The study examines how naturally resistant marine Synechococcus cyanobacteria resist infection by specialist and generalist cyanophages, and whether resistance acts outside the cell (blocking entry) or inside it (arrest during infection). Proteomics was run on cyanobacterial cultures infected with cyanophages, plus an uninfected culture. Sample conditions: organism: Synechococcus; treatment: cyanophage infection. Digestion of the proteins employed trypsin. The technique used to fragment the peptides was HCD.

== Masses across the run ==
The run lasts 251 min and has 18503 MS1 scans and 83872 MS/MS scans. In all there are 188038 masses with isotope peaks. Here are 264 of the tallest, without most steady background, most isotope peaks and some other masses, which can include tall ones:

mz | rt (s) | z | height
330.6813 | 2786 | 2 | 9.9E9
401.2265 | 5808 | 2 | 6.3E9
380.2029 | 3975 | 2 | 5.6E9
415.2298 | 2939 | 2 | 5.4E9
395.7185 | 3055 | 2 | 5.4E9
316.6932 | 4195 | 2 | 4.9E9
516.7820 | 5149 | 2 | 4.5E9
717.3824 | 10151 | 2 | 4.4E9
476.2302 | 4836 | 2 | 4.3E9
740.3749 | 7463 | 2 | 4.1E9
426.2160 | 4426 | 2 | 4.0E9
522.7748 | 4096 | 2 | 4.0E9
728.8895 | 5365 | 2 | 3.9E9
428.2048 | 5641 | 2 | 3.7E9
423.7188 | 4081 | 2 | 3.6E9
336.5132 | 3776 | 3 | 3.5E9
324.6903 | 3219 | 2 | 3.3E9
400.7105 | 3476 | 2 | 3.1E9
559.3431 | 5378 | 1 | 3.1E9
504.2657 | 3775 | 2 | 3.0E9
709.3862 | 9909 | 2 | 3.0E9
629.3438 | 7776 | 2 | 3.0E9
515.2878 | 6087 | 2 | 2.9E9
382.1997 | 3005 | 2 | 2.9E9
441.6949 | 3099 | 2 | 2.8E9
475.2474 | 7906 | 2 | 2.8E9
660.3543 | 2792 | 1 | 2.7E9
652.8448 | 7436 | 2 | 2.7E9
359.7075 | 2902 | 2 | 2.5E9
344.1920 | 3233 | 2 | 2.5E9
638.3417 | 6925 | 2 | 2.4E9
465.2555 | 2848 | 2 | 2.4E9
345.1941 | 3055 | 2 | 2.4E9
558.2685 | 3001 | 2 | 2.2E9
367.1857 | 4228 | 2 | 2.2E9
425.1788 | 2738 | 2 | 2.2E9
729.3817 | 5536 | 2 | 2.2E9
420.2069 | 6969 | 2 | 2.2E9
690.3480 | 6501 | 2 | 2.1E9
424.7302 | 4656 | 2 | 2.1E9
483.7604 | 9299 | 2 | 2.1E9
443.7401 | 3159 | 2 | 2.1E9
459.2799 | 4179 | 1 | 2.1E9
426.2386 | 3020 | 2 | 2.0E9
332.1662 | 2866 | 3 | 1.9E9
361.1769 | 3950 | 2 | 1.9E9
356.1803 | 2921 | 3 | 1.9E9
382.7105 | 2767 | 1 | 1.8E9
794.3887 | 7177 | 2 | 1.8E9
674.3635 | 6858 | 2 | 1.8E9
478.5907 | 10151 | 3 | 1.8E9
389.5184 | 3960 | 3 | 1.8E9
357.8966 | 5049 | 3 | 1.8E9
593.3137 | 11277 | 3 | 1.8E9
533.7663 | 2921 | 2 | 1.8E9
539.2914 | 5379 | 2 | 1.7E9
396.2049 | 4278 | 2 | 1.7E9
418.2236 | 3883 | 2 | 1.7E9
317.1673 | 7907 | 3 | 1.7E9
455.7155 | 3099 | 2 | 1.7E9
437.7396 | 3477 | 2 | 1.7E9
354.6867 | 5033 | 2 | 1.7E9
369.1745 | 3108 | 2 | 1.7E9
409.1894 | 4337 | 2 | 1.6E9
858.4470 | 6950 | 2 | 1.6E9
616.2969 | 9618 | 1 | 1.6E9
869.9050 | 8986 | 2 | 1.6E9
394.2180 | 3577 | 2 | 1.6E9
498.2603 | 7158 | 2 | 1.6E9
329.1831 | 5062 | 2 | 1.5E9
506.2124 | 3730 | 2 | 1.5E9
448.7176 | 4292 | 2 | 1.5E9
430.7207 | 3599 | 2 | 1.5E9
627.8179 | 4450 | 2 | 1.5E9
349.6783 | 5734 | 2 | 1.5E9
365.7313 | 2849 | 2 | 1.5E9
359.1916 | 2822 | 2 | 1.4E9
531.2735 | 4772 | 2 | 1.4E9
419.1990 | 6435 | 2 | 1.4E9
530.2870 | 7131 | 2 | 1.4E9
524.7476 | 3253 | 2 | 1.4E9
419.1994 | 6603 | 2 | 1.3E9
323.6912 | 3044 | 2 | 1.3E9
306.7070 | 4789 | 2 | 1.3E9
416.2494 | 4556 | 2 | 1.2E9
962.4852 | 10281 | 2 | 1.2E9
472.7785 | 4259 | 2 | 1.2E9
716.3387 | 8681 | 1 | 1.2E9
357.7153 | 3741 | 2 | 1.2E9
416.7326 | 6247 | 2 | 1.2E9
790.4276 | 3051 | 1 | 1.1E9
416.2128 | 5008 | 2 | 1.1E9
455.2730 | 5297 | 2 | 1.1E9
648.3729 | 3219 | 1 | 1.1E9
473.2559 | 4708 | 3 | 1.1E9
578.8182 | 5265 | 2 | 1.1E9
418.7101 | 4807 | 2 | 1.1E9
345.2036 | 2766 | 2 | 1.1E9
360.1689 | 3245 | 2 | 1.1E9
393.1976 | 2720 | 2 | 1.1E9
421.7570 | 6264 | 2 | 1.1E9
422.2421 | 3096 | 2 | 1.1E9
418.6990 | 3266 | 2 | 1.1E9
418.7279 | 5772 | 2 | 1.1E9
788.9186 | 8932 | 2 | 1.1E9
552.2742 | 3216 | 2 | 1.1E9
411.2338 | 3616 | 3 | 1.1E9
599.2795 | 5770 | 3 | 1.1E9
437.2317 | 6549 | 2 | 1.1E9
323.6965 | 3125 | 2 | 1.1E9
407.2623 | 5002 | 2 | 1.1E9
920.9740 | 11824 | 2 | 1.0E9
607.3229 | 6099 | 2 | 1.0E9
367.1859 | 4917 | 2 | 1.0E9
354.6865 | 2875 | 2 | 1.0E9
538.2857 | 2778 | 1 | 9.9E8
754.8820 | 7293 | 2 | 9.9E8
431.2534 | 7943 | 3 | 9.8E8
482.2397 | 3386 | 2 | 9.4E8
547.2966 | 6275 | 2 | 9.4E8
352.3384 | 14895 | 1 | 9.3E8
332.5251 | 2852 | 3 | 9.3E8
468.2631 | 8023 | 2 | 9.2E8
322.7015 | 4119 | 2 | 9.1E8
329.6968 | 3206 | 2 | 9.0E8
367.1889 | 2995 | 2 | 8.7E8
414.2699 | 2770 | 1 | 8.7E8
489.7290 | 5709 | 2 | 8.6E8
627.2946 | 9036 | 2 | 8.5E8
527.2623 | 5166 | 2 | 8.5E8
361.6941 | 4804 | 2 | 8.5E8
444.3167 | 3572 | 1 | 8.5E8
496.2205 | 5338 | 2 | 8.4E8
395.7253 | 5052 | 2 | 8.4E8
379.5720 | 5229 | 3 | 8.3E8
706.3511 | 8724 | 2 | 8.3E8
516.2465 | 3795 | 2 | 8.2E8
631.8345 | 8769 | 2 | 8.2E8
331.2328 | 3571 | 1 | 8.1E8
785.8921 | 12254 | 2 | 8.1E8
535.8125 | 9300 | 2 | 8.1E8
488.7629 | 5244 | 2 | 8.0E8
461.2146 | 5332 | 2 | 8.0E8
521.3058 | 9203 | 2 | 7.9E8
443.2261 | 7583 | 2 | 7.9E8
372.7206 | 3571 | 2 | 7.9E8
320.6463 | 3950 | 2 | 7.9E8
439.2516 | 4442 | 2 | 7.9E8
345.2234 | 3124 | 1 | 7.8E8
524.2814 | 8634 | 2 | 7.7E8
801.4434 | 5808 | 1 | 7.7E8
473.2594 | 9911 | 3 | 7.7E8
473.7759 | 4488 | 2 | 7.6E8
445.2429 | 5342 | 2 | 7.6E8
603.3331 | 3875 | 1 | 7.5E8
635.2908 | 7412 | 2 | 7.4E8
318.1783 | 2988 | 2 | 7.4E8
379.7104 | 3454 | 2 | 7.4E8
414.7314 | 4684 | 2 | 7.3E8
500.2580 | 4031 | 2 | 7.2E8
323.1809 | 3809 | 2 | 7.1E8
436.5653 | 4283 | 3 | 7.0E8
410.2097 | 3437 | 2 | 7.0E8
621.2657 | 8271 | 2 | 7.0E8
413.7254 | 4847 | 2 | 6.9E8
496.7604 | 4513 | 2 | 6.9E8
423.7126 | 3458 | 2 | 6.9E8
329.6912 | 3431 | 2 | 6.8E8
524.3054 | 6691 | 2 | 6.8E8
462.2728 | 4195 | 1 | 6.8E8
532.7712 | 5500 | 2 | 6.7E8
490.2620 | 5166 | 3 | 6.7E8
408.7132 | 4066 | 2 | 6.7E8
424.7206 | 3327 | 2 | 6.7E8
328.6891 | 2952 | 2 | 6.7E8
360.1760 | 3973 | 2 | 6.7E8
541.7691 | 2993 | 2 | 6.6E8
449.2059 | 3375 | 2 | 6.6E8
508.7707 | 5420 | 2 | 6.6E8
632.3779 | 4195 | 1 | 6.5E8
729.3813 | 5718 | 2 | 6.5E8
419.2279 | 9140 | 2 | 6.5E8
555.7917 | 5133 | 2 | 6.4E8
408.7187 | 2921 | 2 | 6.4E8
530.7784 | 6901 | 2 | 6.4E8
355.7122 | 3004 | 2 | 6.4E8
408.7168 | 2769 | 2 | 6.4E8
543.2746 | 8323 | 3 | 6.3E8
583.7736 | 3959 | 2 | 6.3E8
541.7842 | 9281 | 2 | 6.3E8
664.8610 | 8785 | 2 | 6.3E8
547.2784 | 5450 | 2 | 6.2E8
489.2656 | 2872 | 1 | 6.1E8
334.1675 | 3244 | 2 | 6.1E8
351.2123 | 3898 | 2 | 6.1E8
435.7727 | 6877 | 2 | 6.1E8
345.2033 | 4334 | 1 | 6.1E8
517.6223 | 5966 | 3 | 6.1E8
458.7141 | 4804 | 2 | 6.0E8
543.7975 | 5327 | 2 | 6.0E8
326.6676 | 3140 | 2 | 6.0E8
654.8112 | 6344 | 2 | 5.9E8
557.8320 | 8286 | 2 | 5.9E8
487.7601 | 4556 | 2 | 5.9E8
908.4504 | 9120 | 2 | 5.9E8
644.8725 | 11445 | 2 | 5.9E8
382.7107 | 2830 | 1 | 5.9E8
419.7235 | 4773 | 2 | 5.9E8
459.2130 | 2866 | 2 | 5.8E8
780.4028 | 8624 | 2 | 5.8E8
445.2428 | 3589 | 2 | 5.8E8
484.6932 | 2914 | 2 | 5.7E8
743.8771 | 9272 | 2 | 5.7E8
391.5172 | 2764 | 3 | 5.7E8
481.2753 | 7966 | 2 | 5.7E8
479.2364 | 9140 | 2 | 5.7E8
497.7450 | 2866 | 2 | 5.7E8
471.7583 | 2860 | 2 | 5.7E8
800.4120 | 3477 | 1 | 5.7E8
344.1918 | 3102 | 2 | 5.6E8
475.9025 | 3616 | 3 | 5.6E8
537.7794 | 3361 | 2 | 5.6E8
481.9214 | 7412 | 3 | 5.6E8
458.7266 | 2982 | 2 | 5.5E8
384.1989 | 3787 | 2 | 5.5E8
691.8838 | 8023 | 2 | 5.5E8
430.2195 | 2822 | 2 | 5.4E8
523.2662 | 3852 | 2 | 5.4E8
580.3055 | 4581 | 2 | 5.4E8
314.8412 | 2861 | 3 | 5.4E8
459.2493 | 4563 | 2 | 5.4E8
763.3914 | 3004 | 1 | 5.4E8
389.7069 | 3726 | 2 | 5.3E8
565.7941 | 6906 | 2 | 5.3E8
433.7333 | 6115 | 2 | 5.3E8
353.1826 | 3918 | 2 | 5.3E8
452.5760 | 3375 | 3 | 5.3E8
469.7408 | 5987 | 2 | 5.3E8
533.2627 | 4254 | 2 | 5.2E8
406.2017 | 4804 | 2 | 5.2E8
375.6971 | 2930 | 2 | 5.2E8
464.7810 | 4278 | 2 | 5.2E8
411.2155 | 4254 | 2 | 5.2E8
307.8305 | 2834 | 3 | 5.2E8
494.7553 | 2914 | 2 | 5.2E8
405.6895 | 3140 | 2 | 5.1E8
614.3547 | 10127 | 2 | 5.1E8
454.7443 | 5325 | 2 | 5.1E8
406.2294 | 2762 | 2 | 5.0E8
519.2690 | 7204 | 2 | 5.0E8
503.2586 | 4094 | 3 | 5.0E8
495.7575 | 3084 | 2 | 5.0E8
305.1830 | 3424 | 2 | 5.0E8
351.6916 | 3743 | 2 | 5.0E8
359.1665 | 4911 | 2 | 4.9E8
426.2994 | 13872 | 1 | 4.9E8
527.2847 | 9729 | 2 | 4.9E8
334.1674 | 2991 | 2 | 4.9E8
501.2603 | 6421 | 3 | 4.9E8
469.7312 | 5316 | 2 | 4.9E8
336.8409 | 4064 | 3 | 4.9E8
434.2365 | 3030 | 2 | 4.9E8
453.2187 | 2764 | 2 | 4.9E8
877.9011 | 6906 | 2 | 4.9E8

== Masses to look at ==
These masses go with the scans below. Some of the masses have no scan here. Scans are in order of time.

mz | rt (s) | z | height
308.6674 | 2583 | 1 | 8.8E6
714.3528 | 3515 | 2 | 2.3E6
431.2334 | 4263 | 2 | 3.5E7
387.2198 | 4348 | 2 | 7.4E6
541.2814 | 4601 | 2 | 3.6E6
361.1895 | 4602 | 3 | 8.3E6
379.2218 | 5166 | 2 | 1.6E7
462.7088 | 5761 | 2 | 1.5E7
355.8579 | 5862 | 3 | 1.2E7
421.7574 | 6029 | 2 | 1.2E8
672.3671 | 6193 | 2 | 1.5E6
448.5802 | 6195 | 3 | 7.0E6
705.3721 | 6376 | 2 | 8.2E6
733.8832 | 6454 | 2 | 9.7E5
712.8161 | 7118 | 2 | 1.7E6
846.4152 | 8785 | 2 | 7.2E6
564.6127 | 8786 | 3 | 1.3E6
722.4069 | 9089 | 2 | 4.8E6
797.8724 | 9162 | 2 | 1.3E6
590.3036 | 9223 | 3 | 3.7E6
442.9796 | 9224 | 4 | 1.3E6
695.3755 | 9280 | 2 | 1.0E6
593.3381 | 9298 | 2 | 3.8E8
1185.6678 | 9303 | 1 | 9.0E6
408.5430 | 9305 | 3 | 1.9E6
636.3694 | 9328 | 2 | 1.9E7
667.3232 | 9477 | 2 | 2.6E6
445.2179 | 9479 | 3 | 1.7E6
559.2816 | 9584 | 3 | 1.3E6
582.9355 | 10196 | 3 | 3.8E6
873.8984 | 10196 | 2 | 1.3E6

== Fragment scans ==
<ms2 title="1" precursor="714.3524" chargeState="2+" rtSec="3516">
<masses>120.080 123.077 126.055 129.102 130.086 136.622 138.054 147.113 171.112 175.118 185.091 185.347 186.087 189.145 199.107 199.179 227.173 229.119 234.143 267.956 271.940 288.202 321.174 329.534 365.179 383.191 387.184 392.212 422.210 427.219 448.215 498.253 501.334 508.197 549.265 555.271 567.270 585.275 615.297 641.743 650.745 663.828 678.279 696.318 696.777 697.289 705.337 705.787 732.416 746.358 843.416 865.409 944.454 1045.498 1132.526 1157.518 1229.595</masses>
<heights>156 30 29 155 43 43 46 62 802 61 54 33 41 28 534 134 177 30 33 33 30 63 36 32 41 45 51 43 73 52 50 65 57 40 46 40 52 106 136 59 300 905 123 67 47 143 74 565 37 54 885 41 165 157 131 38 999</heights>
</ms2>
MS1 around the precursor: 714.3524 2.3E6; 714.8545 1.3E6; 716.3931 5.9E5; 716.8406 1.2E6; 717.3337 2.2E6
Fragment annotation: 147.113 (y1 +K); 234.143 (y2 +S); 321.174 (y3 +S); 746.358 (y7); 843.416 (y8 +P); 422.210 (y8++); 944.454 (y9 +T); 1045.498 (y10 +T); 1132.526 (y11 +S); 1229.595 (y12 +P); 615.297 (y12++); 663.828 (y13++ +P); 199.107 (b2 +TP); 383.191 (b4 +PS); 585.275 (b6 +TT); 129.102 (y1-H2O); 130.086 (y1-NH3); 365.179 (b4-H2O); 567.270 (b6-H2O); 171.112 (a2); 705.337 (p-H2O++); 185.091 (PS internal); 387.184 (PSTT internal)
Peptide call: TPPSTTPPAQESSK
Reliability: 0.99

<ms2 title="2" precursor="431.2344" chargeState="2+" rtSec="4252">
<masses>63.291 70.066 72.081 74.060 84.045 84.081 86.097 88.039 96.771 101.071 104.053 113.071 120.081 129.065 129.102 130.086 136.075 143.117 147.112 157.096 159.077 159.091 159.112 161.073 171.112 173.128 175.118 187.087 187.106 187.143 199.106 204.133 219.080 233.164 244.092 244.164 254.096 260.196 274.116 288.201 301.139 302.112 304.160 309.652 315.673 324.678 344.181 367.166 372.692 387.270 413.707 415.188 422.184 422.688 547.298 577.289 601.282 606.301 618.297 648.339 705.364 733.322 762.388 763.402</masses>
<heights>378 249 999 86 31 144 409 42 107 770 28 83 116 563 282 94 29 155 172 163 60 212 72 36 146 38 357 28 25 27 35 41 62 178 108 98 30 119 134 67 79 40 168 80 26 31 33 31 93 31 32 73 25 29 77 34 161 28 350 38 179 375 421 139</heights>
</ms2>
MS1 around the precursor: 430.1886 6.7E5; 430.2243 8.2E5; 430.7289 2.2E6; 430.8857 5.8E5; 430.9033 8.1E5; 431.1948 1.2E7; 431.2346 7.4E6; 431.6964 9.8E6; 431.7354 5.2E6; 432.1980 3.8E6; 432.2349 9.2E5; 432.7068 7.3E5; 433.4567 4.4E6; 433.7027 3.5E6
Fragment annotation: 175.118 (y1 +R); 288.201 (y2 +I); 387.270 (y3 +V); 547.298 (y4 +C[Carbamidomethyl]); 648.339 (y5 +T); 324.678 (y5++); 705.364 (y6 +G); 762.388 (y7 +G); 157.096 (b2 +VG); 315.673 (y5-H2O++); 344.181 (y6-H2O++); 372.692 (y7-H2O++); 129.102 (a2); 72.081 (immonium V); 74.060 (immonium T); 86.097 (immonium L/I)
Peptide call: VGGTC[Carbamidomethyl]VIR
Reliability: 0.99

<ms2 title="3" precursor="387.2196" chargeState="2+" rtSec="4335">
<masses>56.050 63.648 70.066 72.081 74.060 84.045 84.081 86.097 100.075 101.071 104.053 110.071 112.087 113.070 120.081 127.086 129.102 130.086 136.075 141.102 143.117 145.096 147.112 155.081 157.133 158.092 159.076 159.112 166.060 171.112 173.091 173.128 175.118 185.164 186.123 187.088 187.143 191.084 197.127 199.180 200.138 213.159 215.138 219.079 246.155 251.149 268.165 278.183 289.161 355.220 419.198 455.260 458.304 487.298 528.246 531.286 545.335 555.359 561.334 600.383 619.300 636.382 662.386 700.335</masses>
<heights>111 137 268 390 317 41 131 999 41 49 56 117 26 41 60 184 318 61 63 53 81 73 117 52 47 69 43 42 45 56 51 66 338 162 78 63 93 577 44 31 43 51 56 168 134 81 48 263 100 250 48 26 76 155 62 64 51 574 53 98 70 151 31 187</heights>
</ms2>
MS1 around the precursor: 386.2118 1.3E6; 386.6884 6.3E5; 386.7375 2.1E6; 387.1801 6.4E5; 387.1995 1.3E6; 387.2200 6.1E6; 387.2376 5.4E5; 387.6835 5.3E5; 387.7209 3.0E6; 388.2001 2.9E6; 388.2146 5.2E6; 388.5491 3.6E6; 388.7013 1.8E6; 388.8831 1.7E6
Fragment annotation: 175.118 (y1 +R); 458.304 (y4 +ALV); 555.359 (y5 +P); 278.183 (y5++); 219.079 (b2 +M[Oxidation]A); 158.092 (y1-NH3); 155.081 (b2-CH4SO); 191.084 (a2); 355.220 (p-CH4SO++); 185.164 (LV-CO internal); 213.159 (LV internal); 70.066 (immonium P); 72.081 (immonium V); 86.097 (immonium L/I); 104.053 (immonium M); 112.087 (immonium R-NH3)
Peptide call: M[Oxidation]APALVR
Reliability: 0.85

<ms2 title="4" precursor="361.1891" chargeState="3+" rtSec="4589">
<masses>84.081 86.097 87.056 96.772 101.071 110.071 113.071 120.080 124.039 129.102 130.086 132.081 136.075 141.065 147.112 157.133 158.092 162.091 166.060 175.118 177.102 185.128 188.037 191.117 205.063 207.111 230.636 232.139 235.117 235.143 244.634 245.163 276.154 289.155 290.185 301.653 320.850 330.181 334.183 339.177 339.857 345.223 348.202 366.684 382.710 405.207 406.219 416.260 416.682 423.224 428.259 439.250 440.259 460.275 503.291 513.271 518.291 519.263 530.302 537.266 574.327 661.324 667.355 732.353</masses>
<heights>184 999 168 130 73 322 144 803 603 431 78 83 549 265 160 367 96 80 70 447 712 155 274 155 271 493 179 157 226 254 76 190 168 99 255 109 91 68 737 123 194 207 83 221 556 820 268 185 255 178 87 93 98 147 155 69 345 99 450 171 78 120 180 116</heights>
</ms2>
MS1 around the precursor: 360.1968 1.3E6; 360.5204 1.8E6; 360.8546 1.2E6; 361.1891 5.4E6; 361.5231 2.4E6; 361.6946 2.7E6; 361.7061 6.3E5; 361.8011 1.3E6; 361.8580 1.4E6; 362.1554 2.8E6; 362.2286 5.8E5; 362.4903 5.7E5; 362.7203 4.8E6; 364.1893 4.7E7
Fragment annotation: 175.118 (y1 +R); 232.139 (y2 +G); 345.223 (y3 +L); 416.260 (y4 +A); 530.302 (y5 +N); 667.355 (y6 +H); 334.183 (y6++); 382.710 (y7++ +P); 439.250 (y8++ +L); 205.063 (b2 +GM[Oxidation]); 158.092 (y1-NH3); 513.271 (y5-NH3); 141.065 (b2-CH4SO); 339.857 (p-CH4SO+++); 348.202 (LPH internal); 86.097 (immonium L/I); 87.056 (immonium N); 110.071 (immonium H)
Peptide call: GM[Oxidation]LPHNALGR
Reliability: 0.99

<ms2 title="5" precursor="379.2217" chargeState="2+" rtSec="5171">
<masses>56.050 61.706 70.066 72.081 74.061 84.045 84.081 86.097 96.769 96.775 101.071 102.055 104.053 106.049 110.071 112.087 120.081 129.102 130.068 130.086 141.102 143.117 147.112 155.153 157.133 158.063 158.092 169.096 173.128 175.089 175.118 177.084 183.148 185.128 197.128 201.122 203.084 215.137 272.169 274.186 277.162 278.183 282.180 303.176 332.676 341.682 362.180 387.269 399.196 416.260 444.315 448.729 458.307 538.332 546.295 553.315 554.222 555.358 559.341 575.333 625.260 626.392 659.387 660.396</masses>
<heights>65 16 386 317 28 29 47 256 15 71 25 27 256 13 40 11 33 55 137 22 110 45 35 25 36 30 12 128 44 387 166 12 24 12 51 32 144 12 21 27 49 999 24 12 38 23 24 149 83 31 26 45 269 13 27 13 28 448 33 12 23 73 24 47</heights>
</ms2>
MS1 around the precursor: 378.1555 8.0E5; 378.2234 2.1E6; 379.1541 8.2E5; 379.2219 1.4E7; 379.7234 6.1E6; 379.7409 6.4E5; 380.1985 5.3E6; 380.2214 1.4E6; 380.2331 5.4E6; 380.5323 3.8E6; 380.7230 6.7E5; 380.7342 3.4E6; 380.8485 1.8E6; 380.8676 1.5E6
Relative to scan 3, the neutral mass is about 16.00 Da lighter. The peaks in common include scan 3's y1, y4, y5 and y5++. Shifted by that mass: that scan's b2 to 203.084.
Fragment annotation: 175.118 (y1 +R); 274.186 (y2 +V); 387.269 (y3 +L); 458.307 (y4 +A); 555.358 (y5 +P); 278.183 (y5++); 626.392 (y6 +A); 203.084 (b2 +MA); 158.092 (y1-NH3); 538.332 (y5-NH3); 175.089 (a2); 141.102 (AP-CO internal); 157.133 (AL-CO internal); 169.096 (AP internal); 185.128 (AL internal); 282.180 (PAL internal); 70.066 (immonium P); 72.081 (immonium V); 86.097 (immonium L/I); 104.053 (immonium M); 112.087 (immonium R-NH3)
Peptide call: MAPALVR
Reliability: 0.99

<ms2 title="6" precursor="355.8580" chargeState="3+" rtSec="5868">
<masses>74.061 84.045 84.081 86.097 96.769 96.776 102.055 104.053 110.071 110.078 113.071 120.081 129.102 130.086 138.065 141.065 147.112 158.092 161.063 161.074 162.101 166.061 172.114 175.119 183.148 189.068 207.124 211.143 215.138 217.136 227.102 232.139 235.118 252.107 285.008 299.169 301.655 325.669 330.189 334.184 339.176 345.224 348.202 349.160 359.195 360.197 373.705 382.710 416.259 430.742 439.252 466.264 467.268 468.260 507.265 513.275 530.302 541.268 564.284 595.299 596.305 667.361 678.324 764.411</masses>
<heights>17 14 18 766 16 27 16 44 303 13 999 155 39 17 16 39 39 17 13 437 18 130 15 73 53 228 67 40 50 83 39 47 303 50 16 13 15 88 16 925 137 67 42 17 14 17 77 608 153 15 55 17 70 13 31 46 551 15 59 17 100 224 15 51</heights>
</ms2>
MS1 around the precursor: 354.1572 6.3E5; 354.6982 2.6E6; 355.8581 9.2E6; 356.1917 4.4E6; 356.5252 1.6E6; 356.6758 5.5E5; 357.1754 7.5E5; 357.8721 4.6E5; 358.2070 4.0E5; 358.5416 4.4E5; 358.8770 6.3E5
Against scan 4, this peptide measures about 15.99 Da lighter. Recurring here: that scan's y2, y3, y4, y5, y6, y6++, y7++ and y8++. Shifted by that mass: that scan's b2 to 189.068.
Fragment annotation: 175.119 (y1 +R); 232.139 (y2 +G); 345.224 (y3 +L); 416.259 (y4 +A); 530.302 (y5 +N); 667.361 (y6 +H); 334.184 (y6++); 764.411 (y7 +P); 382.710 (y7++); 439.252 (y8++ +L); 189.068 (b2 +GM); 158.092 (y1-NH3); 513.275 (y5-NH3); 325.669 (y6-NH3++); 430.742 (y8-NH3++); 161.074 (a2); 183.148 (LP-CO internal); 207.124 (PH-CO internal); 211.143 (LP internal); 235.118 (PH internal); 252.107 (HN internal); 299.169 (NAL internal); 348.202 (LPH internal); 349.160 (PHN internal); 86.097 (immonium L/I); 104.053 (immonium M); 110.071 (immonium H)
Peptide call: GMLPHNALGR
Reliability: 0.99

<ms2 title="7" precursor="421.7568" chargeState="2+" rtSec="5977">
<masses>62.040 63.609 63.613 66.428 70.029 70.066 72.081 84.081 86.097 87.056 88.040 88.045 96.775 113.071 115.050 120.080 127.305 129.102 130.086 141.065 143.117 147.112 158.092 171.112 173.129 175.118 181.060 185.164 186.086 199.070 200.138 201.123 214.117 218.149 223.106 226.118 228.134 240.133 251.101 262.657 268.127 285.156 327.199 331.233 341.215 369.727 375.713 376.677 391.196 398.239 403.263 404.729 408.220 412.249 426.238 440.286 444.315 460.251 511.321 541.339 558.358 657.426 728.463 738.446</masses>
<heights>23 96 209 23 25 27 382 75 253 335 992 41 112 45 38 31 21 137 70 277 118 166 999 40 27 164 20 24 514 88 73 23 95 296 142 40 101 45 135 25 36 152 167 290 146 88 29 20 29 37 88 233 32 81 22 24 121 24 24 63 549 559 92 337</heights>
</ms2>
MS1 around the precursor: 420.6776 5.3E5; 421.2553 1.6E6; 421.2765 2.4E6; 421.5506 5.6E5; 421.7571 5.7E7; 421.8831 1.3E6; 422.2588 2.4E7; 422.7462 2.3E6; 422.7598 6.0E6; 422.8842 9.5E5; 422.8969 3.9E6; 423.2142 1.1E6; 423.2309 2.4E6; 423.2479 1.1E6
Fragment annotation: 147.112 (y1 +K); 218.149 (y2 +A); 331.233 (y3 +L); 444.315 (y4 +I); 558.358 (y5 +N); 657.426 (y6 +V); 728.463 (y7 +A); 186.086 (b2 +NA); 285.156 (b3 +V); 129.102 (y1-H2O); 130.086 (y1-NH3); 200.138 (y2-H2O); 201.123 (y2-NH3); 268.127 (b3-NH3); 87.056 (a1); 158.092 (a2); 143.117 (AV-CO internal); 171.112 (AV internal); 214.117 (VN internal); 228.134 (NI internal); 327.199 (VNI internal); 341.215 (NIL internal); 398.239 (AVNI internal); 440.286 (VNIL internal); 72.081 (immonium V); 84.081 (immonium K-NH3); 86.097 (immonium L/I)
Peptide call: NAVNILAK
Reliability: 0.99

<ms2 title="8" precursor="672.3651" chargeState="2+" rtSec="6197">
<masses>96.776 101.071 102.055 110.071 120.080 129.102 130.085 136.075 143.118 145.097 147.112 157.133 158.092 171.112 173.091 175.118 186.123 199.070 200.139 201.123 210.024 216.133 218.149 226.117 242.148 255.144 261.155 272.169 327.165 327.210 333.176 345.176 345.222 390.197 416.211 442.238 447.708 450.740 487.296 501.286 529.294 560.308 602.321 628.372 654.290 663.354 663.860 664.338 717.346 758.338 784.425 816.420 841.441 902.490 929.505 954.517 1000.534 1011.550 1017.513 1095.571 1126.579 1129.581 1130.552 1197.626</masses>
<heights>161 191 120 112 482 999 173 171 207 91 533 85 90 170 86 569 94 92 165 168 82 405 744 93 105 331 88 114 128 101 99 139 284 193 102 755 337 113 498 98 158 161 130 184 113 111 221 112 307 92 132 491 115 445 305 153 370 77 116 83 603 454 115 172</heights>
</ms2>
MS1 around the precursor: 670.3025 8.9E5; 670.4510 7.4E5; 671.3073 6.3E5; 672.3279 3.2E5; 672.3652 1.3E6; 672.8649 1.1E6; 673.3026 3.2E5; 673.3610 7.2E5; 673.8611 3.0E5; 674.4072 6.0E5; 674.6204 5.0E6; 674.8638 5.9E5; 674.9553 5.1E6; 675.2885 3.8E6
Fragment annotation: 147.112 (y1 +K); 218.149 (y2 +A); 333.176 (y3 +D); 390.197 (y4 +G); 560.308 (y6 +GL); 902.490 (y10); 1017.513 (y11 +N[Deamidated]); 171.112 (b2 +AV); 327.210 (b3 +R); 442.238 (b4 +N[Deamidated]); 784.425 (b8); 841.441 (b9 +G); 1011.550 (b11 +LG); 1126.579 (b12 +D); 1197.626 (b13 +A); 129.102 (y1-H2O); 130.085 (y1-NH3); 200.139 (y2-H2O); 201.123 (y2-NH3); 143.118 (a2); 663.354 (p-H2O++); 663.860 (p-NH3++)
Peptide call: AVRN[Deamidated]ATGLGLGDAK
Reliability: 0.99

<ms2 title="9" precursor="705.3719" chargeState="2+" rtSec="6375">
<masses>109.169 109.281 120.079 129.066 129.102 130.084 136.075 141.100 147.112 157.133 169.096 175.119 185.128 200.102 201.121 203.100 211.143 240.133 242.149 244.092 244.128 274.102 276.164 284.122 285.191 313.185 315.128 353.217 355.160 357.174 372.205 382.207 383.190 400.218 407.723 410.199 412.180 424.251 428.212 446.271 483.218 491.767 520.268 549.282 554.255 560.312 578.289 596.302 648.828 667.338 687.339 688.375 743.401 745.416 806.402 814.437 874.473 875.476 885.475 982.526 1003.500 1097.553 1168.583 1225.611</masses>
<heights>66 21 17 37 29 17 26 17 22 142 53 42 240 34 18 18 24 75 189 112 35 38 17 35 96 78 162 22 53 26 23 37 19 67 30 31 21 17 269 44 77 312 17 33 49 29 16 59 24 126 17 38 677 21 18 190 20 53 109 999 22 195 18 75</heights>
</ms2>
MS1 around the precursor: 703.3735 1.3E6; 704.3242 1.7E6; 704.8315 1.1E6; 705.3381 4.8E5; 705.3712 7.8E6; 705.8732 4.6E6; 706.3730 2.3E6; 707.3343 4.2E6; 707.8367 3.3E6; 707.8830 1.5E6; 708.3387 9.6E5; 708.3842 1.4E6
Fragment annotation: 175.119 (y1 +R); 276.164 (y2 +T); 446.271 (y4 +AV); 743.401 (y7 +PAE); 372.205 (y7++); 814.437 (y8 +A); 407.723 (y8++); 885.475 (y9 +A); 982.526 (y10 +P); 491.767 (y10++); 1097.553 (y11 +D); 549.282 (y11++); 1168.583 (y12 +A); 1225.611 (y13 +G); 648.828 (y14++ +A); 185.128 (b2 +LA); 242.149 (b3 +G); 313.185 (b4 +A); 428.212 (b5 +D); 596.302 (b7 +PA); 667.338 (b8 +A); 410.199 (b5-H2O); 578.289 (b7-H2O); 157.133 (a2); 285.191 (a4); 400.218 (a5); 129.066 (AG internal); 141.100 (PA-CO internal); 169.096 (PA internal); 200.102 (AGA internal); 201.121 (VT internal); 240.133 (PAA internal); 244.092 (GAD internal); 284.122 (ADP internal); 315.128 (AGAD internal); 355.160 (ADPA internal)
Peptide call: LAGADPAAPAEAVTR
Reliability: 0.99

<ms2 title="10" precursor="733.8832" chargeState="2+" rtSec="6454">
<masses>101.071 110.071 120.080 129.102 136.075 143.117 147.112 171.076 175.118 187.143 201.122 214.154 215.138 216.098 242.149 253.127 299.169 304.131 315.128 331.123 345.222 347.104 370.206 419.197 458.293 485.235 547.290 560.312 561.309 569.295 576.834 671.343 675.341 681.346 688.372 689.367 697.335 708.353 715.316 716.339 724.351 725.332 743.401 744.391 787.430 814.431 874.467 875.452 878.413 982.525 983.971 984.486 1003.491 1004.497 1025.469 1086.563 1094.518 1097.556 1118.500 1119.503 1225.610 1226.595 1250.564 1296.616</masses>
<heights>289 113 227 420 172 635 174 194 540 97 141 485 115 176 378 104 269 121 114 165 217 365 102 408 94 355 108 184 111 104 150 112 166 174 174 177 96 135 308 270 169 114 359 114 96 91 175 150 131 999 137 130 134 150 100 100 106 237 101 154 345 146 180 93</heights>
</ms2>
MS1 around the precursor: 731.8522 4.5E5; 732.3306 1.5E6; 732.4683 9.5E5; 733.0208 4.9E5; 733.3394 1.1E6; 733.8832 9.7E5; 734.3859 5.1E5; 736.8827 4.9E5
Against scan 9, the neutral mass is about 57.02 Da heavier. Recurring here: that scan's y1, y7, y8, y10, y11 and y13. Shifted by that mass: scan 9's b2 to 242.149, b3 to 299.169, b4 to 370.206, b5 to 485.235, b8 to 724.351.
Fragment annotation: 175.118 (y1 +R); 743.401 (y7); 814.431 (y8 +A); 982.525 (y10 +PA); 1097.556 (y11 +D); 1225.610 (y13 +GA); 242.149 (b2 +[Carbamidomethyl]-LA); 299.169 (b3 +G); 370.206 (b4 +A); 485.235 (b5 +D); 724.351 (b8 +PAA); 1003.491 (b11-H2O); 143.117 (a1); 214.154 (a2); 315.128 (AGAD internal); 1004.497 (b11-H2O isotope)
Peptide call: [Carbamidomethyl]-LAGADPAAPAEAVTR
Reliability: 0.65

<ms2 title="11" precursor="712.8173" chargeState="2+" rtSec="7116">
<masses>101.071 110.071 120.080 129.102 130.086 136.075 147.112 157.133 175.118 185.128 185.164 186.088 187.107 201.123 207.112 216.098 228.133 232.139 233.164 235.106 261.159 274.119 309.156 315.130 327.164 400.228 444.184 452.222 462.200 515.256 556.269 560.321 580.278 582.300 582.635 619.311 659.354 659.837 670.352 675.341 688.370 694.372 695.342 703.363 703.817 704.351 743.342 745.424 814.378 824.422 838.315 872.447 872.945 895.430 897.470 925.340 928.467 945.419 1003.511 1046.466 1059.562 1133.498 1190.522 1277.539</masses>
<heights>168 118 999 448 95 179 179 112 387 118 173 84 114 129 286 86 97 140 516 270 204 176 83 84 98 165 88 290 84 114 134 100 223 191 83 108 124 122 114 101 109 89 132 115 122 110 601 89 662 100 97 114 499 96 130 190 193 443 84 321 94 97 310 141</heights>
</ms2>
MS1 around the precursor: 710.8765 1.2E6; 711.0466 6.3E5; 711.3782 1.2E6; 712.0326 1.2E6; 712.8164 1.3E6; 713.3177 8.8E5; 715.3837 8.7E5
Fragment annotation: 175.118 (y1 +R); 232.139 (y2 +G); 452.222 (y4 +GY); 580.278 (y5 +Q); 743.342 (y6 +Y); 814.378 (y7 +A); 945.419 (y8 +M); 1046.466 (y9 +T); 1133.498 (y10 +S); 1190.522 (y11 +G); 1277.539 (y12 +S); 235.106 (b2 +FS); 274.119 (b3-H2O); 462.200 (b5-H2O); 207.112 (a2); 186.088 (QG internal); 101.071 (immonium Q); 120.080 (immonium F); 136.075 (immonium Y)
Peptide call: FSGSTMAYQGYGR
Reliability: 0.99

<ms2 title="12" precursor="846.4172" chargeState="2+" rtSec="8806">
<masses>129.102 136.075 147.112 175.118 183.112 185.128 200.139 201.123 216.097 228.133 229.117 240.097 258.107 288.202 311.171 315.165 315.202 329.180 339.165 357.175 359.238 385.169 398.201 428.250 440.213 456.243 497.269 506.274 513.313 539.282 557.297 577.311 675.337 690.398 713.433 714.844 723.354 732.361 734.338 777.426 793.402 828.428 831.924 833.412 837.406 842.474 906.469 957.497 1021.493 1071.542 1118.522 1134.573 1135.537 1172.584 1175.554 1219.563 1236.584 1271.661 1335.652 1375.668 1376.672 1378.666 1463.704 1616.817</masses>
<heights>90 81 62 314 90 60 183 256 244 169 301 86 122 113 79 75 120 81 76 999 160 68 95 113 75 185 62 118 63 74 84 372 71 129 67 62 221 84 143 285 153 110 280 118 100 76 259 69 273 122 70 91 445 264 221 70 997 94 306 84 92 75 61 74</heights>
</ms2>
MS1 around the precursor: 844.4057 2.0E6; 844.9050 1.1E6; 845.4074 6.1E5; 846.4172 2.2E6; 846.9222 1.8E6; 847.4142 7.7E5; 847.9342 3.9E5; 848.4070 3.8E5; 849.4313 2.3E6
Fragment annotation: 175.118 (y1 +R); 288.202 (y2 +L); 359.238 (y3 +A); 506.274 (y4 +M[Oxidation]); 577.311 (y5 +A); 690.398 (y6 +I); 777.426 (y7 +S); 906.469 (y8 +E); 1021.493 (y9 +D); 1135.537 (y10 +N); 1236.584 (y11 +T); 1335.652 (y12 +V); 1463.704 (y13 +Q); 732.361 (y13++); 229.117 (b2 +VE); 357.175 (b3 +Q); 456.243 (b4 +V); 557.297 (b5 +T); 513.313 (y5-CH4SO); 713.433 (y7-CH4SO); 842.474 (y8-CH4SO); 957.497 (y9-CH4SO); 1071.542 (y10-CH4SO); 1172.584 (y11-CH4SO); 1219.563 (y11-NH3); 1271.661 (y12-CH4SO); 723.354 (y13-H2O++); 339.165 (b3-H2O); 539.282 (b5-H2O); 201.123 (a2); 329.180 (a3); 428.250 (a4); 837.406 (p-H2O++); 185.128 (IA internal); 200.139 (QV-CO internal); 216.097 (TN internal); 228.133 (QV internal); 240.097 (EQ-H2O internal); 258.107 (EQ internal); 315.165 (VTN internal)
Peptide call: VEQVTNDESIAM[Oxidation]ALR
Reliability: 0.99

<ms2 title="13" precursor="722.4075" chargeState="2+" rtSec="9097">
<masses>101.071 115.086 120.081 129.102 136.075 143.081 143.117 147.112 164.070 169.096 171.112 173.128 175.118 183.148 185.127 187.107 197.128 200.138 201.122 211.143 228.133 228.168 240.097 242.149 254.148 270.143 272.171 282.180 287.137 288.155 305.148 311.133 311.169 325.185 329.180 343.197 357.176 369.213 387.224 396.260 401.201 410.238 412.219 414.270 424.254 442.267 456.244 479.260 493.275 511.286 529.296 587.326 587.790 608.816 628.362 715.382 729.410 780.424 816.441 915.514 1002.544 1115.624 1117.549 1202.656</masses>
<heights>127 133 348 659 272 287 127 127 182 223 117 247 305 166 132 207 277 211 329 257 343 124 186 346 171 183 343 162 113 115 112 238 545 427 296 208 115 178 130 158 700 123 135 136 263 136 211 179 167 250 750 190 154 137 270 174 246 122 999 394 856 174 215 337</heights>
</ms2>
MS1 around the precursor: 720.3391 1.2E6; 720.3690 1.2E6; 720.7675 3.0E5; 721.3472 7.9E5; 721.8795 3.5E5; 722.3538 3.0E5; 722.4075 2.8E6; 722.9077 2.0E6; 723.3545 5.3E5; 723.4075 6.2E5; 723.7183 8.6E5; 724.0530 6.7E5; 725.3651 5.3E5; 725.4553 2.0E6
Fragment annotation: 401.201 (y4); 729.410 (y7 +TVK); 1002.544 (y10 +SVS); 1115.624 (y11 +L); 1202.656 (y12 +S); 143.081 (b2 +AA); 242.149 (b3 +V); 329.180 (b4 +S); 442.267 (b5 +L); 529.296 (b6 +S); 628.362 (b7 +V); 816.441 (b9 +ST); 915.514 (b10 +V); 311.169 (b4-H2O); 424.254 (b5-H2O); 511.286 (b6-H2O); 115.086 (a2); 414.270 (a5); 143.117 (AV-CO internal); 169.096 (VS-H2O internal); 171.112 (AV internal); 173.128 (SL-CO internal); 183.148 (PL-CO internal); 187.107 (VS internal); 201.122 (SL internal); 211.143 (PL internal); 228.168 (VK internal); 270.143 (SLS-H2O internal); 288.155 (SLS internal); 387.224 (VSLS internal); 396.260 (KPLG internal)
Peptide call: AAVSLSVSTVKPLGD
Reliability: 0.99

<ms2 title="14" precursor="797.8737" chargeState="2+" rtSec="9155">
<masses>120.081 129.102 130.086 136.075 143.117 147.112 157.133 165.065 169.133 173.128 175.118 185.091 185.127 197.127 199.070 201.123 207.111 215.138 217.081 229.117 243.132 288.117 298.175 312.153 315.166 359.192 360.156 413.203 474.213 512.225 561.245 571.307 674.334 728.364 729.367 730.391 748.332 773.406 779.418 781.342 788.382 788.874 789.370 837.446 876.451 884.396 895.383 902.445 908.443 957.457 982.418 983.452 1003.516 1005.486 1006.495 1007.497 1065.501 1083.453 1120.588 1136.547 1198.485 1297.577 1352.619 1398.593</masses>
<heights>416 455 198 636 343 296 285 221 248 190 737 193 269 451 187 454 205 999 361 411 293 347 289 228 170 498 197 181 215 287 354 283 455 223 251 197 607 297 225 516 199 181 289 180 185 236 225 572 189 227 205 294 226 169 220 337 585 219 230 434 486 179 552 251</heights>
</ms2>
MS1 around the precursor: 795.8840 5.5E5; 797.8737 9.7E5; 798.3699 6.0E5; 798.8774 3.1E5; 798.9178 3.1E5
Fragment annotation: 147.112 (y1 +K); 359.192 (y3 +PD); 474.213 (y4 +D); 561.245 (y5 +S); 674.334 (y6 +L); 773.406 (y7 +V); 902.445 (y8 +E); 1065.501 (y9 +Y); 1136.547 (y10 +A); 1352.619 (y12 +SE); 243.132 (b2 +EI); 129.102 (y1-H2O); 130.086 (y1-NH3); 312.153 (b3-H2O); 512.225 (b5-H2O); 215.138 (a2); 788.874 (p-H2O++); 789.370 (p-NH3++); 288.117 (SEA internal); 413.203 (LSDP internal); 136.075 (immonium Y)
Peptide call: EISEAYEVLSDPDK
Reliability: 0.99

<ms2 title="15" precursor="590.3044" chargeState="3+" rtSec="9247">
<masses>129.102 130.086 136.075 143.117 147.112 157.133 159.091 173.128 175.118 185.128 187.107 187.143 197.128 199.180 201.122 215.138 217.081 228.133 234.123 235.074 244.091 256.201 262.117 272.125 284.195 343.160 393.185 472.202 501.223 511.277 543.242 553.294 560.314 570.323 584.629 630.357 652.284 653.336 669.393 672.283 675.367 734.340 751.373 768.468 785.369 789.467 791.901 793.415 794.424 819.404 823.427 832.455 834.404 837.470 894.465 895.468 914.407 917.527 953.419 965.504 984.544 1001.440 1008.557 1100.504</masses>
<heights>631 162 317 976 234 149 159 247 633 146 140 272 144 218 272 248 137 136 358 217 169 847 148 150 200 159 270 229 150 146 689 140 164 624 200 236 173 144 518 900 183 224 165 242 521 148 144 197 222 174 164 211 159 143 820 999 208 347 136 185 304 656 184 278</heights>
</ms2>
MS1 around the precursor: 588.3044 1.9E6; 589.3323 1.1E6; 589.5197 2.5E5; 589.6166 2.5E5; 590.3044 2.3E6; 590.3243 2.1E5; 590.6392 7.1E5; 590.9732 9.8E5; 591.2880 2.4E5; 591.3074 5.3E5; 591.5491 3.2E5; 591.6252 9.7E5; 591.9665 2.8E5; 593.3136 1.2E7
Fragment annotation: 175.118 (y1 +R); 472.202 (y3 +C[Carbamidomethyl]H); 543.242 (y4 +A); 272.125 (y4++); 672.283 (y5 +E); 785.369 (y6 +L); 393.185 (y6++); 914.407 (y7 +E); 1001.440 (y8 +S); 501.223 (y8++); 1100.504 (y9 +V); 570.323 (b5); 669.393 (b6 +V); 768.468 (b7 +V); 984.544 (b9 +SE); 553.294 (b5-NH3); 837.470 (b8-H2O); 584.629 (p-NH3+++); 343.160 (DLN internal)
Peptide call: KDLNVVVSELEAC[Carbamidomethyl]HR
Reliability: 0.99

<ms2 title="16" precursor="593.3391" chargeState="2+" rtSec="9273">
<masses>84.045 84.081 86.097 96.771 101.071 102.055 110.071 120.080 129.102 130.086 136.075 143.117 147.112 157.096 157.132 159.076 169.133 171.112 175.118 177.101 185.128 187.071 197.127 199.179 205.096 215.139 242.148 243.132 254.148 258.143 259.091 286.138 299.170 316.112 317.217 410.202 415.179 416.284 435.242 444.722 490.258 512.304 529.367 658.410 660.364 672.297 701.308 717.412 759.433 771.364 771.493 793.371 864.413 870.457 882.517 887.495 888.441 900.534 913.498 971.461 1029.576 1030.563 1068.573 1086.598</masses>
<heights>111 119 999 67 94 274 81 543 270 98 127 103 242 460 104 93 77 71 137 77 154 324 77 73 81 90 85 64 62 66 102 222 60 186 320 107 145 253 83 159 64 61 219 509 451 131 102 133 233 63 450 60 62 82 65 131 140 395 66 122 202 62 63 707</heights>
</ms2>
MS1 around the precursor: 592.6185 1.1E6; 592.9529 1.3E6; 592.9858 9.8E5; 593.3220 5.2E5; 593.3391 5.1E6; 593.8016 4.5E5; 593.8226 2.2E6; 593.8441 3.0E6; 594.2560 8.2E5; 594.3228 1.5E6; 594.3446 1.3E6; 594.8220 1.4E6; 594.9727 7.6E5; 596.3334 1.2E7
Fragment annotation: 147.112 (y1 +K); 317.217 (y3 +GI); 416.284 (y4 +V); 529.367 (y5 +I); 658.410 (y6 +E); 771.493 (y7 +I); 900.534 (y8 +E); 1029.576 (y9 +E); 1086.598 (y10 +G); 157.096 (b2 +VG); 286.138 (b3 +E); 415.179 (b4 +E); 130.086 (y1-NH3); 882.517 (y8-H2O); 129.102 (a2); 258.143 (a3); 143.117 (GI-CO internal); 159.076 (GE-CO internal); 171.112 (GI internal); 187.071 (GE internal); 215.139 (EI-CO internal); 243.132 (EI internal); 259.091 (EE internal); 316.112 (GEE internal); 84.045 (immonium E-H2O); 84.081 (immonium K-NH3); 86.097 (immonium L/I); 102.055 (immonium E)
Peptide call: VGEEIEIVGIK
Reliability: 0.99

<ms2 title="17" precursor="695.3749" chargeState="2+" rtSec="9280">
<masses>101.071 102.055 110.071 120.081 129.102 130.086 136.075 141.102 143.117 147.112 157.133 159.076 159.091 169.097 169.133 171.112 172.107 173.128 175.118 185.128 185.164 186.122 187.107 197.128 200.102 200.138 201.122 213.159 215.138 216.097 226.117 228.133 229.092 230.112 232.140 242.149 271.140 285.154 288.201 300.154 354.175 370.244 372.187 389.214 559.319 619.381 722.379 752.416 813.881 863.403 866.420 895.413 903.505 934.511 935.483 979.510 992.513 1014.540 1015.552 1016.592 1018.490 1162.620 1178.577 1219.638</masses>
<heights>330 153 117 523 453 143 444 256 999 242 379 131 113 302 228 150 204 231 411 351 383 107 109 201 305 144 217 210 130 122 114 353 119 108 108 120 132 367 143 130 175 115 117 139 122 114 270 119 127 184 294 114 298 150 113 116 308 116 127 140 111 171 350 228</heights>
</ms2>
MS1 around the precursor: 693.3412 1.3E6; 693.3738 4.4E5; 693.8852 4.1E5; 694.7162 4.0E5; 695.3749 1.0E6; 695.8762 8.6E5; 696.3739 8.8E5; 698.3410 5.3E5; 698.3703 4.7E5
Fragment annotation: 147.112 (y1 +K); 389.214 (y4 +AGN); 559.319 (y6 +GL); 722.379 (y7 +Y); 935.483 (y9 +NV); 992.513 (y10 +G); 1162.620 (y12 +GL); 1219.638 (y13 +G); 171.112 (b1 +[Carbamidomethyl]-L); 228.133 (b2 +G); 285.154 (b3 +G); 129.102 (y1-H2O); 130.086 (y1-NH3); 372.187 (y4-NH3); 143.117 (a1); 200.138 (a2); 242.149 (GLA internal); 271.140 (GNV internal); 136.075 (immonium Y)
Peptide call: [Carbamidomethyl]-LGGLGNVYGLAGNK
Reliability: 0.90

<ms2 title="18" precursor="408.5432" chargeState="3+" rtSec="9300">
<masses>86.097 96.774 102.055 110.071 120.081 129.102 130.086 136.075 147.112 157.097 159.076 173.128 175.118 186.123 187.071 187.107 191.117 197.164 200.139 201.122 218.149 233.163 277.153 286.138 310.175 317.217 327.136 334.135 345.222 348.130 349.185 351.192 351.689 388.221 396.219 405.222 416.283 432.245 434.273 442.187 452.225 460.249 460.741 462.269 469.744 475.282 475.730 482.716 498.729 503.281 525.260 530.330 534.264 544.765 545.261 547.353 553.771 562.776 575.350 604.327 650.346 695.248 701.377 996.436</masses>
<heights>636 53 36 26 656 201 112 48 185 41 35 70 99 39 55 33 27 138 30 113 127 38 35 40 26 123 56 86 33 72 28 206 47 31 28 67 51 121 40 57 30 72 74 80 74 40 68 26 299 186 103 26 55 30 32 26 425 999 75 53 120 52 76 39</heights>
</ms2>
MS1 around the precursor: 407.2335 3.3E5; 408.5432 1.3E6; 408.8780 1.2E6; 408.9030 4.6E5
Relative to scan 16, the neutral mass is about 37.94 Da heavier. The peaks in common include that scan's b2, b3, y1, y3 and y4.
Fragment annotation: 147.112 (y1 +K); 317.217 (y3 +GI); 416.283 (y4 +V); 405.222 (y7++ +IE[Cation:Ca]I); 469.744 (y8++ +E); 534.264 (y9++ +E); 562.776 (y10++ +G); 157.097 (b2 +VG); 286.138 (b3 +E); 695.248 (b6 +EIE[Cation:Ca]); 130.086 (y1-NH3); 396.219 (y7-H2O++); 460.741 (y8-H2O++); 525.260 (y9-H2O++); 553.771 (y10-H2O++); 129.102 (a2); 159.076 (GE-CO internal); 187.071 (GE internal); 86.097 (immonium L/I); 102.055 (immonium E)
Peptide call: VGEEIEIVGIK with a calcium ion in place of two protons (+37.947 Da); the site is not settled
Reliability: 0.90

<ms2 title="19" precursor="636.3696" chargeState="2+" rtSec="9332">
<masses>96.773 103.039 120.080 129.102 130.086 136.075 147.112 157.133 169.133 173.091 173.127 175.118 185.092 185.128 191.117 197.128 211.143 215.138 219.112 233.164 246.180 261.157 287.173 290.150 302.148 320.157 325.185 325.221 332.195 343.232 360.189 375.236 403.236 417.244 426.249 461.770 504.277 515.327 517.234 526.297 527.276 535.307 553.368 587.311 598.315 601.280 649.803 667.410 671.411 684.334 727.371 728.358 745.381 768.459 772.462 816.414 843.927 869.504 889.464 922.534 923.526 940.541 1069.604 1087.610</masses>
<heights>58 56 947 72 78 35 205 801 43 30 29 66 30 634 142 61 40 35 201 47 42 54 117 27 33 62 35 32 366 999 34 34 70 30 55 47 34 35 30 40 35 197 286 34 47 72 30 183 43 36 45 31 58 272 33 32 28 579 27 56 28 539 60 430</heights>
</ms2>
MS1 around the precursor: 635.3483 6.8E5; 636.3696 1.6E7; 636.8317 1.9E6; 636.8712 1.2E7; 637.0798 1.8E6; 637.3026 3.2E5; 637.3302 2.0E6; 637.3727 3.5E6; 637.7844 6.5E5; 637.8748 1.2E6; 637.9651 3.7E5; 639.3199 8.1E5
Fragment annotation: 147.112 (y1 +K); 246.180 (y2 +V); 343.232 (y3 +P); 553.368 (y5 +PI); 667.410 (y6 +N); 768.459 (y7 +T); 869.504 (y8 +T); 940.541 (y9 +A); 1087.610 (y10 +F); 185.128 (b2 +AL); 332.195 (b3 +F); 403.236 (b4 +A); 504.277 (b5 +T); 816.414 (b8 +TNP); 129.102 (y1-H2O); 130.086 (y1-NH3); 325.221 (y3-H2O); 426.249 (y8-H2O++); 922.534 (y9-H2O); 461.770 (y9-H2O++); 1069.604 (y10-H2O); 535.307 (y10-H2O++); 587.311 (b6-H2O); 157.133 (a2); 375.236 (a4); 169.133 (PV-CO internal); 173.091 (AT internal); 191.117 (FA-CO internal); 197.128 (PV internal); 211.143 (PI internal); 219.112 (FA internal); 233.164 (LF-CO internal); 261.157 (LF internal); 302.148 (FAT-H2O internal); 320.157 (FAT internal); 325.185 (NPI internal); 120.080 (immonium F)
Peptide call: ALFATTNPIPVK
Reliability: 0.99

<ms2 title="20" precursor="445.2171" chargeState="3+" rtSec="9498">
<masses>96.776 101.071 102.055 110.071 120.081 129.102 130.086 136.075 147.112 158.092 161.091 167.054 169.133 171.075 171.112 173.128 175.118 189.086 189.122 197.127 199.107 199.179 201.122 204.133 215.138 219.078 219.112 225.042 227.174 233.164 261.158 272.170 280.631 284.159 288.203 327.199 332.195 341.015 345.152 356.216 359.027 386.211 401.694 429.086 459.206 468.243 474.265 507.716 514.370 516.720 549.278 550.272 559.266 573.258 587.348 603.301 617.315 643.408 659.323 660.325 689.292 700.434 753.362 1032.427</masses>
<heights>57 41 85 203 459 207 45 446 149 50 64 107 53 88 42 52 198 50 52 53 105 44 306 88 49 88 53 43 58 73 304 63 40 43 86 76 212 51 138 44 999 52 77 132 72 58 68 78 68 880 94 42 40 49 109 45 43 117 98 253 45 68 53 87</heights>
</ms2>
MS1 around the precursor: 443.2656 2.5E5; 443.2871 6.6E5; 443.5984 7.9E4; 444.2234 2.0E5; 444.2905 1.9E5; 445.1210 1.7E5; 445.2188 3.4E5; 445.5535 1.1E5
Fragment annotation: 189.122 (y2 +IG); 280.631 (b5++); 689.292 (b6 +E); 345.152 (b6++); 401.694 (b7++ +L); 459.206 (b8++ +D); 1032.427 (b9 +D); 516.720 (b9++); 573.258 (b10++ +L); 171.112 (y2-H2O); 507.716 (b9-H2O++); 102.055 (immonium E); 110.071 (immonium H)
Peptide call: HGIDHELDDLIG
Reliability: 0.99

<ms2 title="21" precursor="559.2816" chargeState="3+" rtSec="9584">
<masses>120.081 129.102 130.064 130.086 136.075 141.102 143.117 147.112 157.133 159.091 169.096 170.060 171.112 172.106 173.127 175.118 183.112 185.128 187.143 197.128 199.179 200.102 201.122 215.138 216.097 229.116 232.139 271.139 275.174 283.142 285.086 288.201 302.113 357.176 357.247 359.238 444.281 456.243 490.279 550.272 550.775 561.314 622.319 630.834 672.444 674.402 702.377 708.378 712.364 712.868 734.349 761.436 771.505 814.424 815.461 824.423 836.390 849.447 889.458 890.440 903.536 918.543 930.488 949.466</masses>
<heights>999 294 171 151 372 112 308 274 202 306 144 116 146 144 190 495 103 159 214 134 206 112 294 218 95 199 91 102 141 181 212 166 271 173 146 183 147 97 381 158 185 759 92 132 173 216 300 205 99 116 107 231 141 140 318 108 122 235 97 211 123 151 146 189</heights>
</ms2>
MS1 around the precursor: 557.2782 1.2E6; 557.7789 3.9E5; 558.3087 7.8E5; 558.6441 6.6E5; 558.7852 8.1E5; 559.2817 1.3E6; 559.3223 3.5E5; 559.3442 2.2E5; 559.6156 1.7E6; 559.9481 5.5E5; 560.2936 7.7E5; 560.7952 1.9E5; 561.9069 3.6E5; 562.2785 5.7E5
Against scan 12, this peptide measures about 16.00 Da lighter. The peaks in common include that scan's b2, b3, b4, y1, y2 and y3. Shifted by that mass: that scan's y4 to 490.279, y5 to 561.314, y6 to 674.402, y7 to 761.436.
Fragment annotation: 175.118 (y1 +R); 288.201 (y2 +L); 359.238 (y3 +A); 490.279 (y4 +M); 561.314 (y5 +A); 674.402 (y6 +I); 761.436 (y7 +S); 229.116 (b2 +VE); 357.176 (b3 +Q); 456.243 (b4 +V); 201.122 (a2)
Peptide call: VEQVTNDESIAMALR
Reliability: 0.99

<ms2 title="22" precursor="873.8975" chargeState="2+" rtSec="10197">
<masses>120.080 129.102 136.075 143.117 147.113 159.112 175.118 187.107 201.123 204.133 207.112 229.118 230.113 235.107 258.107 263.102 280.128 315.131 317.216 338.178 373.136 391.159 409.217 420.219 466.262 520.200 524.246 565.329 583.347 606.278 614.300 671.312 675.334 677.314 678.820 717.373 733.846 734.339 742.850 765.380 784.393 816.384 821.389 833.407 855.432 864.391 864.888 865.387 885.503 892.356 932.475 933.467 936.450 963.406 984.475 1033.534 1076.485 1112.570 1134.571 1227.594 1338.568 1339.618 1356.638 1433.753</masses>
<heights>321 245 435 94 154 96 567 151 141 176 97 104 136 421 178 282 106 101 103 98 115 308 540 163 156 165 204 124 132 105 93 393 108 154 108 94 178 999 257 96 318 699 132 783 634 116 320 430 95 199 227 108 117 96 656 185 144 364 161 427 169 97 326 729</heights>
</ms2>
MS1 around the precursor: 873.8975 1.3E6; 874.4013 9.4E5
Fragment annotation: 175.118 (y1 +R); 338.178 (y2 +Y); 409.217 (y3 +A); 524.246 (y4 +D); 671.312 (y5 +F); 784.393 (y6 +L); 855.432 (y7 +A); 984.475 (y8 +E); 1112.570 (y9 +K); 1227.594 (y10 +D); 614.300 (y10++); 1356.638 (y11 +E); 678.820 (y11++); 742.850 (y12++ +Q); 816.384 (y13++ +F); 263.102 (b2 +DF); 391.159 (b3 +Q); 520.200 (b4 +E); 892.356 (b7 +DKE); 963.406 (b8 +A); 1076.485 (b9 +L); 1338.568 (b11 +FD); 1339.618 (y11-NH3); 733.846 (y12-H2O++); 734.339 (y12-NH3++); 235.107 (a2); 864.888 (p-H2O++); 865.387 (p-NH3++); 230.113 (QE-CO internal); 258.107 (QE internal); 373.136 (QED internal); 120.080 (immonium F); 136.075 (immonium Y)
Peptide call: DFQEDKEALFDAYR
Reliability: 0.99

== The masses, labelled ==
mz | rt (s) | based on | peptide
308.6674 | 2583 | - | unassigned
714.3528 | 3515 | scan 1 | TPPSTTPPAQESSK
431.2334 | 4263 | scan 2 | VGGTC[Carbamidomethyl]VIR
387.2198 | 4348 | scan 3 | M[Oxidation]APALVR
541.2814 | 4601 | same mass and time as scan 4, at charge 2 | GM[Oxidation]LPHNALGR
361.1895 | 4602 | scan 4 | GM[Oxidation]LPHNALGR
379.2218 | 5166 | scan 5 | MAPALVR
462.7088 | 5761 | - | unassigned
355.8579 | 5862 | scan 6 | GMLPHNALGR
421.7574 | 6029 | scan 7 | NAVNILAK
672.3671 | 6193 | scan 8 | AVRN[Deamidated]ATGLGLGDAK
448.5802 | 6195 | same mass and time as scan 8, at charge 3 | AVRN[Deamidated]ATGLGLGDAK
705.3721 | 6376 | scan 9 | LAGADPAAPAEAVTR
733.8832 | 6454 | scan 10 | [Carbamidomethyl]-LAGADPAAPAEAVTR (uncertain)
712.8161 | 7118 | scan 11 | FSGSTMAYQGYGR
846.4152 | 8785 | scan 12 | VEQVTNDESIAM[Oxidation]ALR
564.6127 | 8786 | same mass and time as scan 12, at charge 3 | VEQVTNDESIAM[Oxidation]ALR
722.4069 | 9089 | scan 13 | AAVSLSVSTVKPLGD
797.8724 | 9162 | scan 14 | EISEAYEVLSDPDK
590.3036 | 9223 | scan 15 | KDLNVVVSELEAC[Carbamidomethyl]HR
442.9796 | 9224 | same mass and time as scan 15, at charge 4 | KDLNVVVSELEAC[Carbamidomethyl]HR
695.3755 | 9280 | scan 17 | [Carbamidomethyl]-LGGLGNVYGLAGNK
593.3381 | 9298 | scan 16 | VGEEIEIVGIK
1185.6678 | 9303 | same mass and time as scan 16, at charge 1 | VGEEIEIVGIK
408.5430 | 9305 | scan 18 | VGEEIEIVGIK with a calcium ion in place of two protons (+37.947 Da) (unlocalised)
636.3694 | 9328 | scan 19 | ALFATTNPIPVK
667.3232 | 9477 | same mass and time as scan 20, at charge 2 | HGIDHELDDLIG
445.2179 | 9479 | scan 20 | HGIDHELDDLIG
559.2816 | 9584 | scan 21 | VEQVTNDESIAMALR
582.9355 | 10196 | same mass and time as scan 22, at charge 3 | DFQEDKEALFDAYR
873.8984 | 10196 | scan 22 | DFQEDKEALFDAYR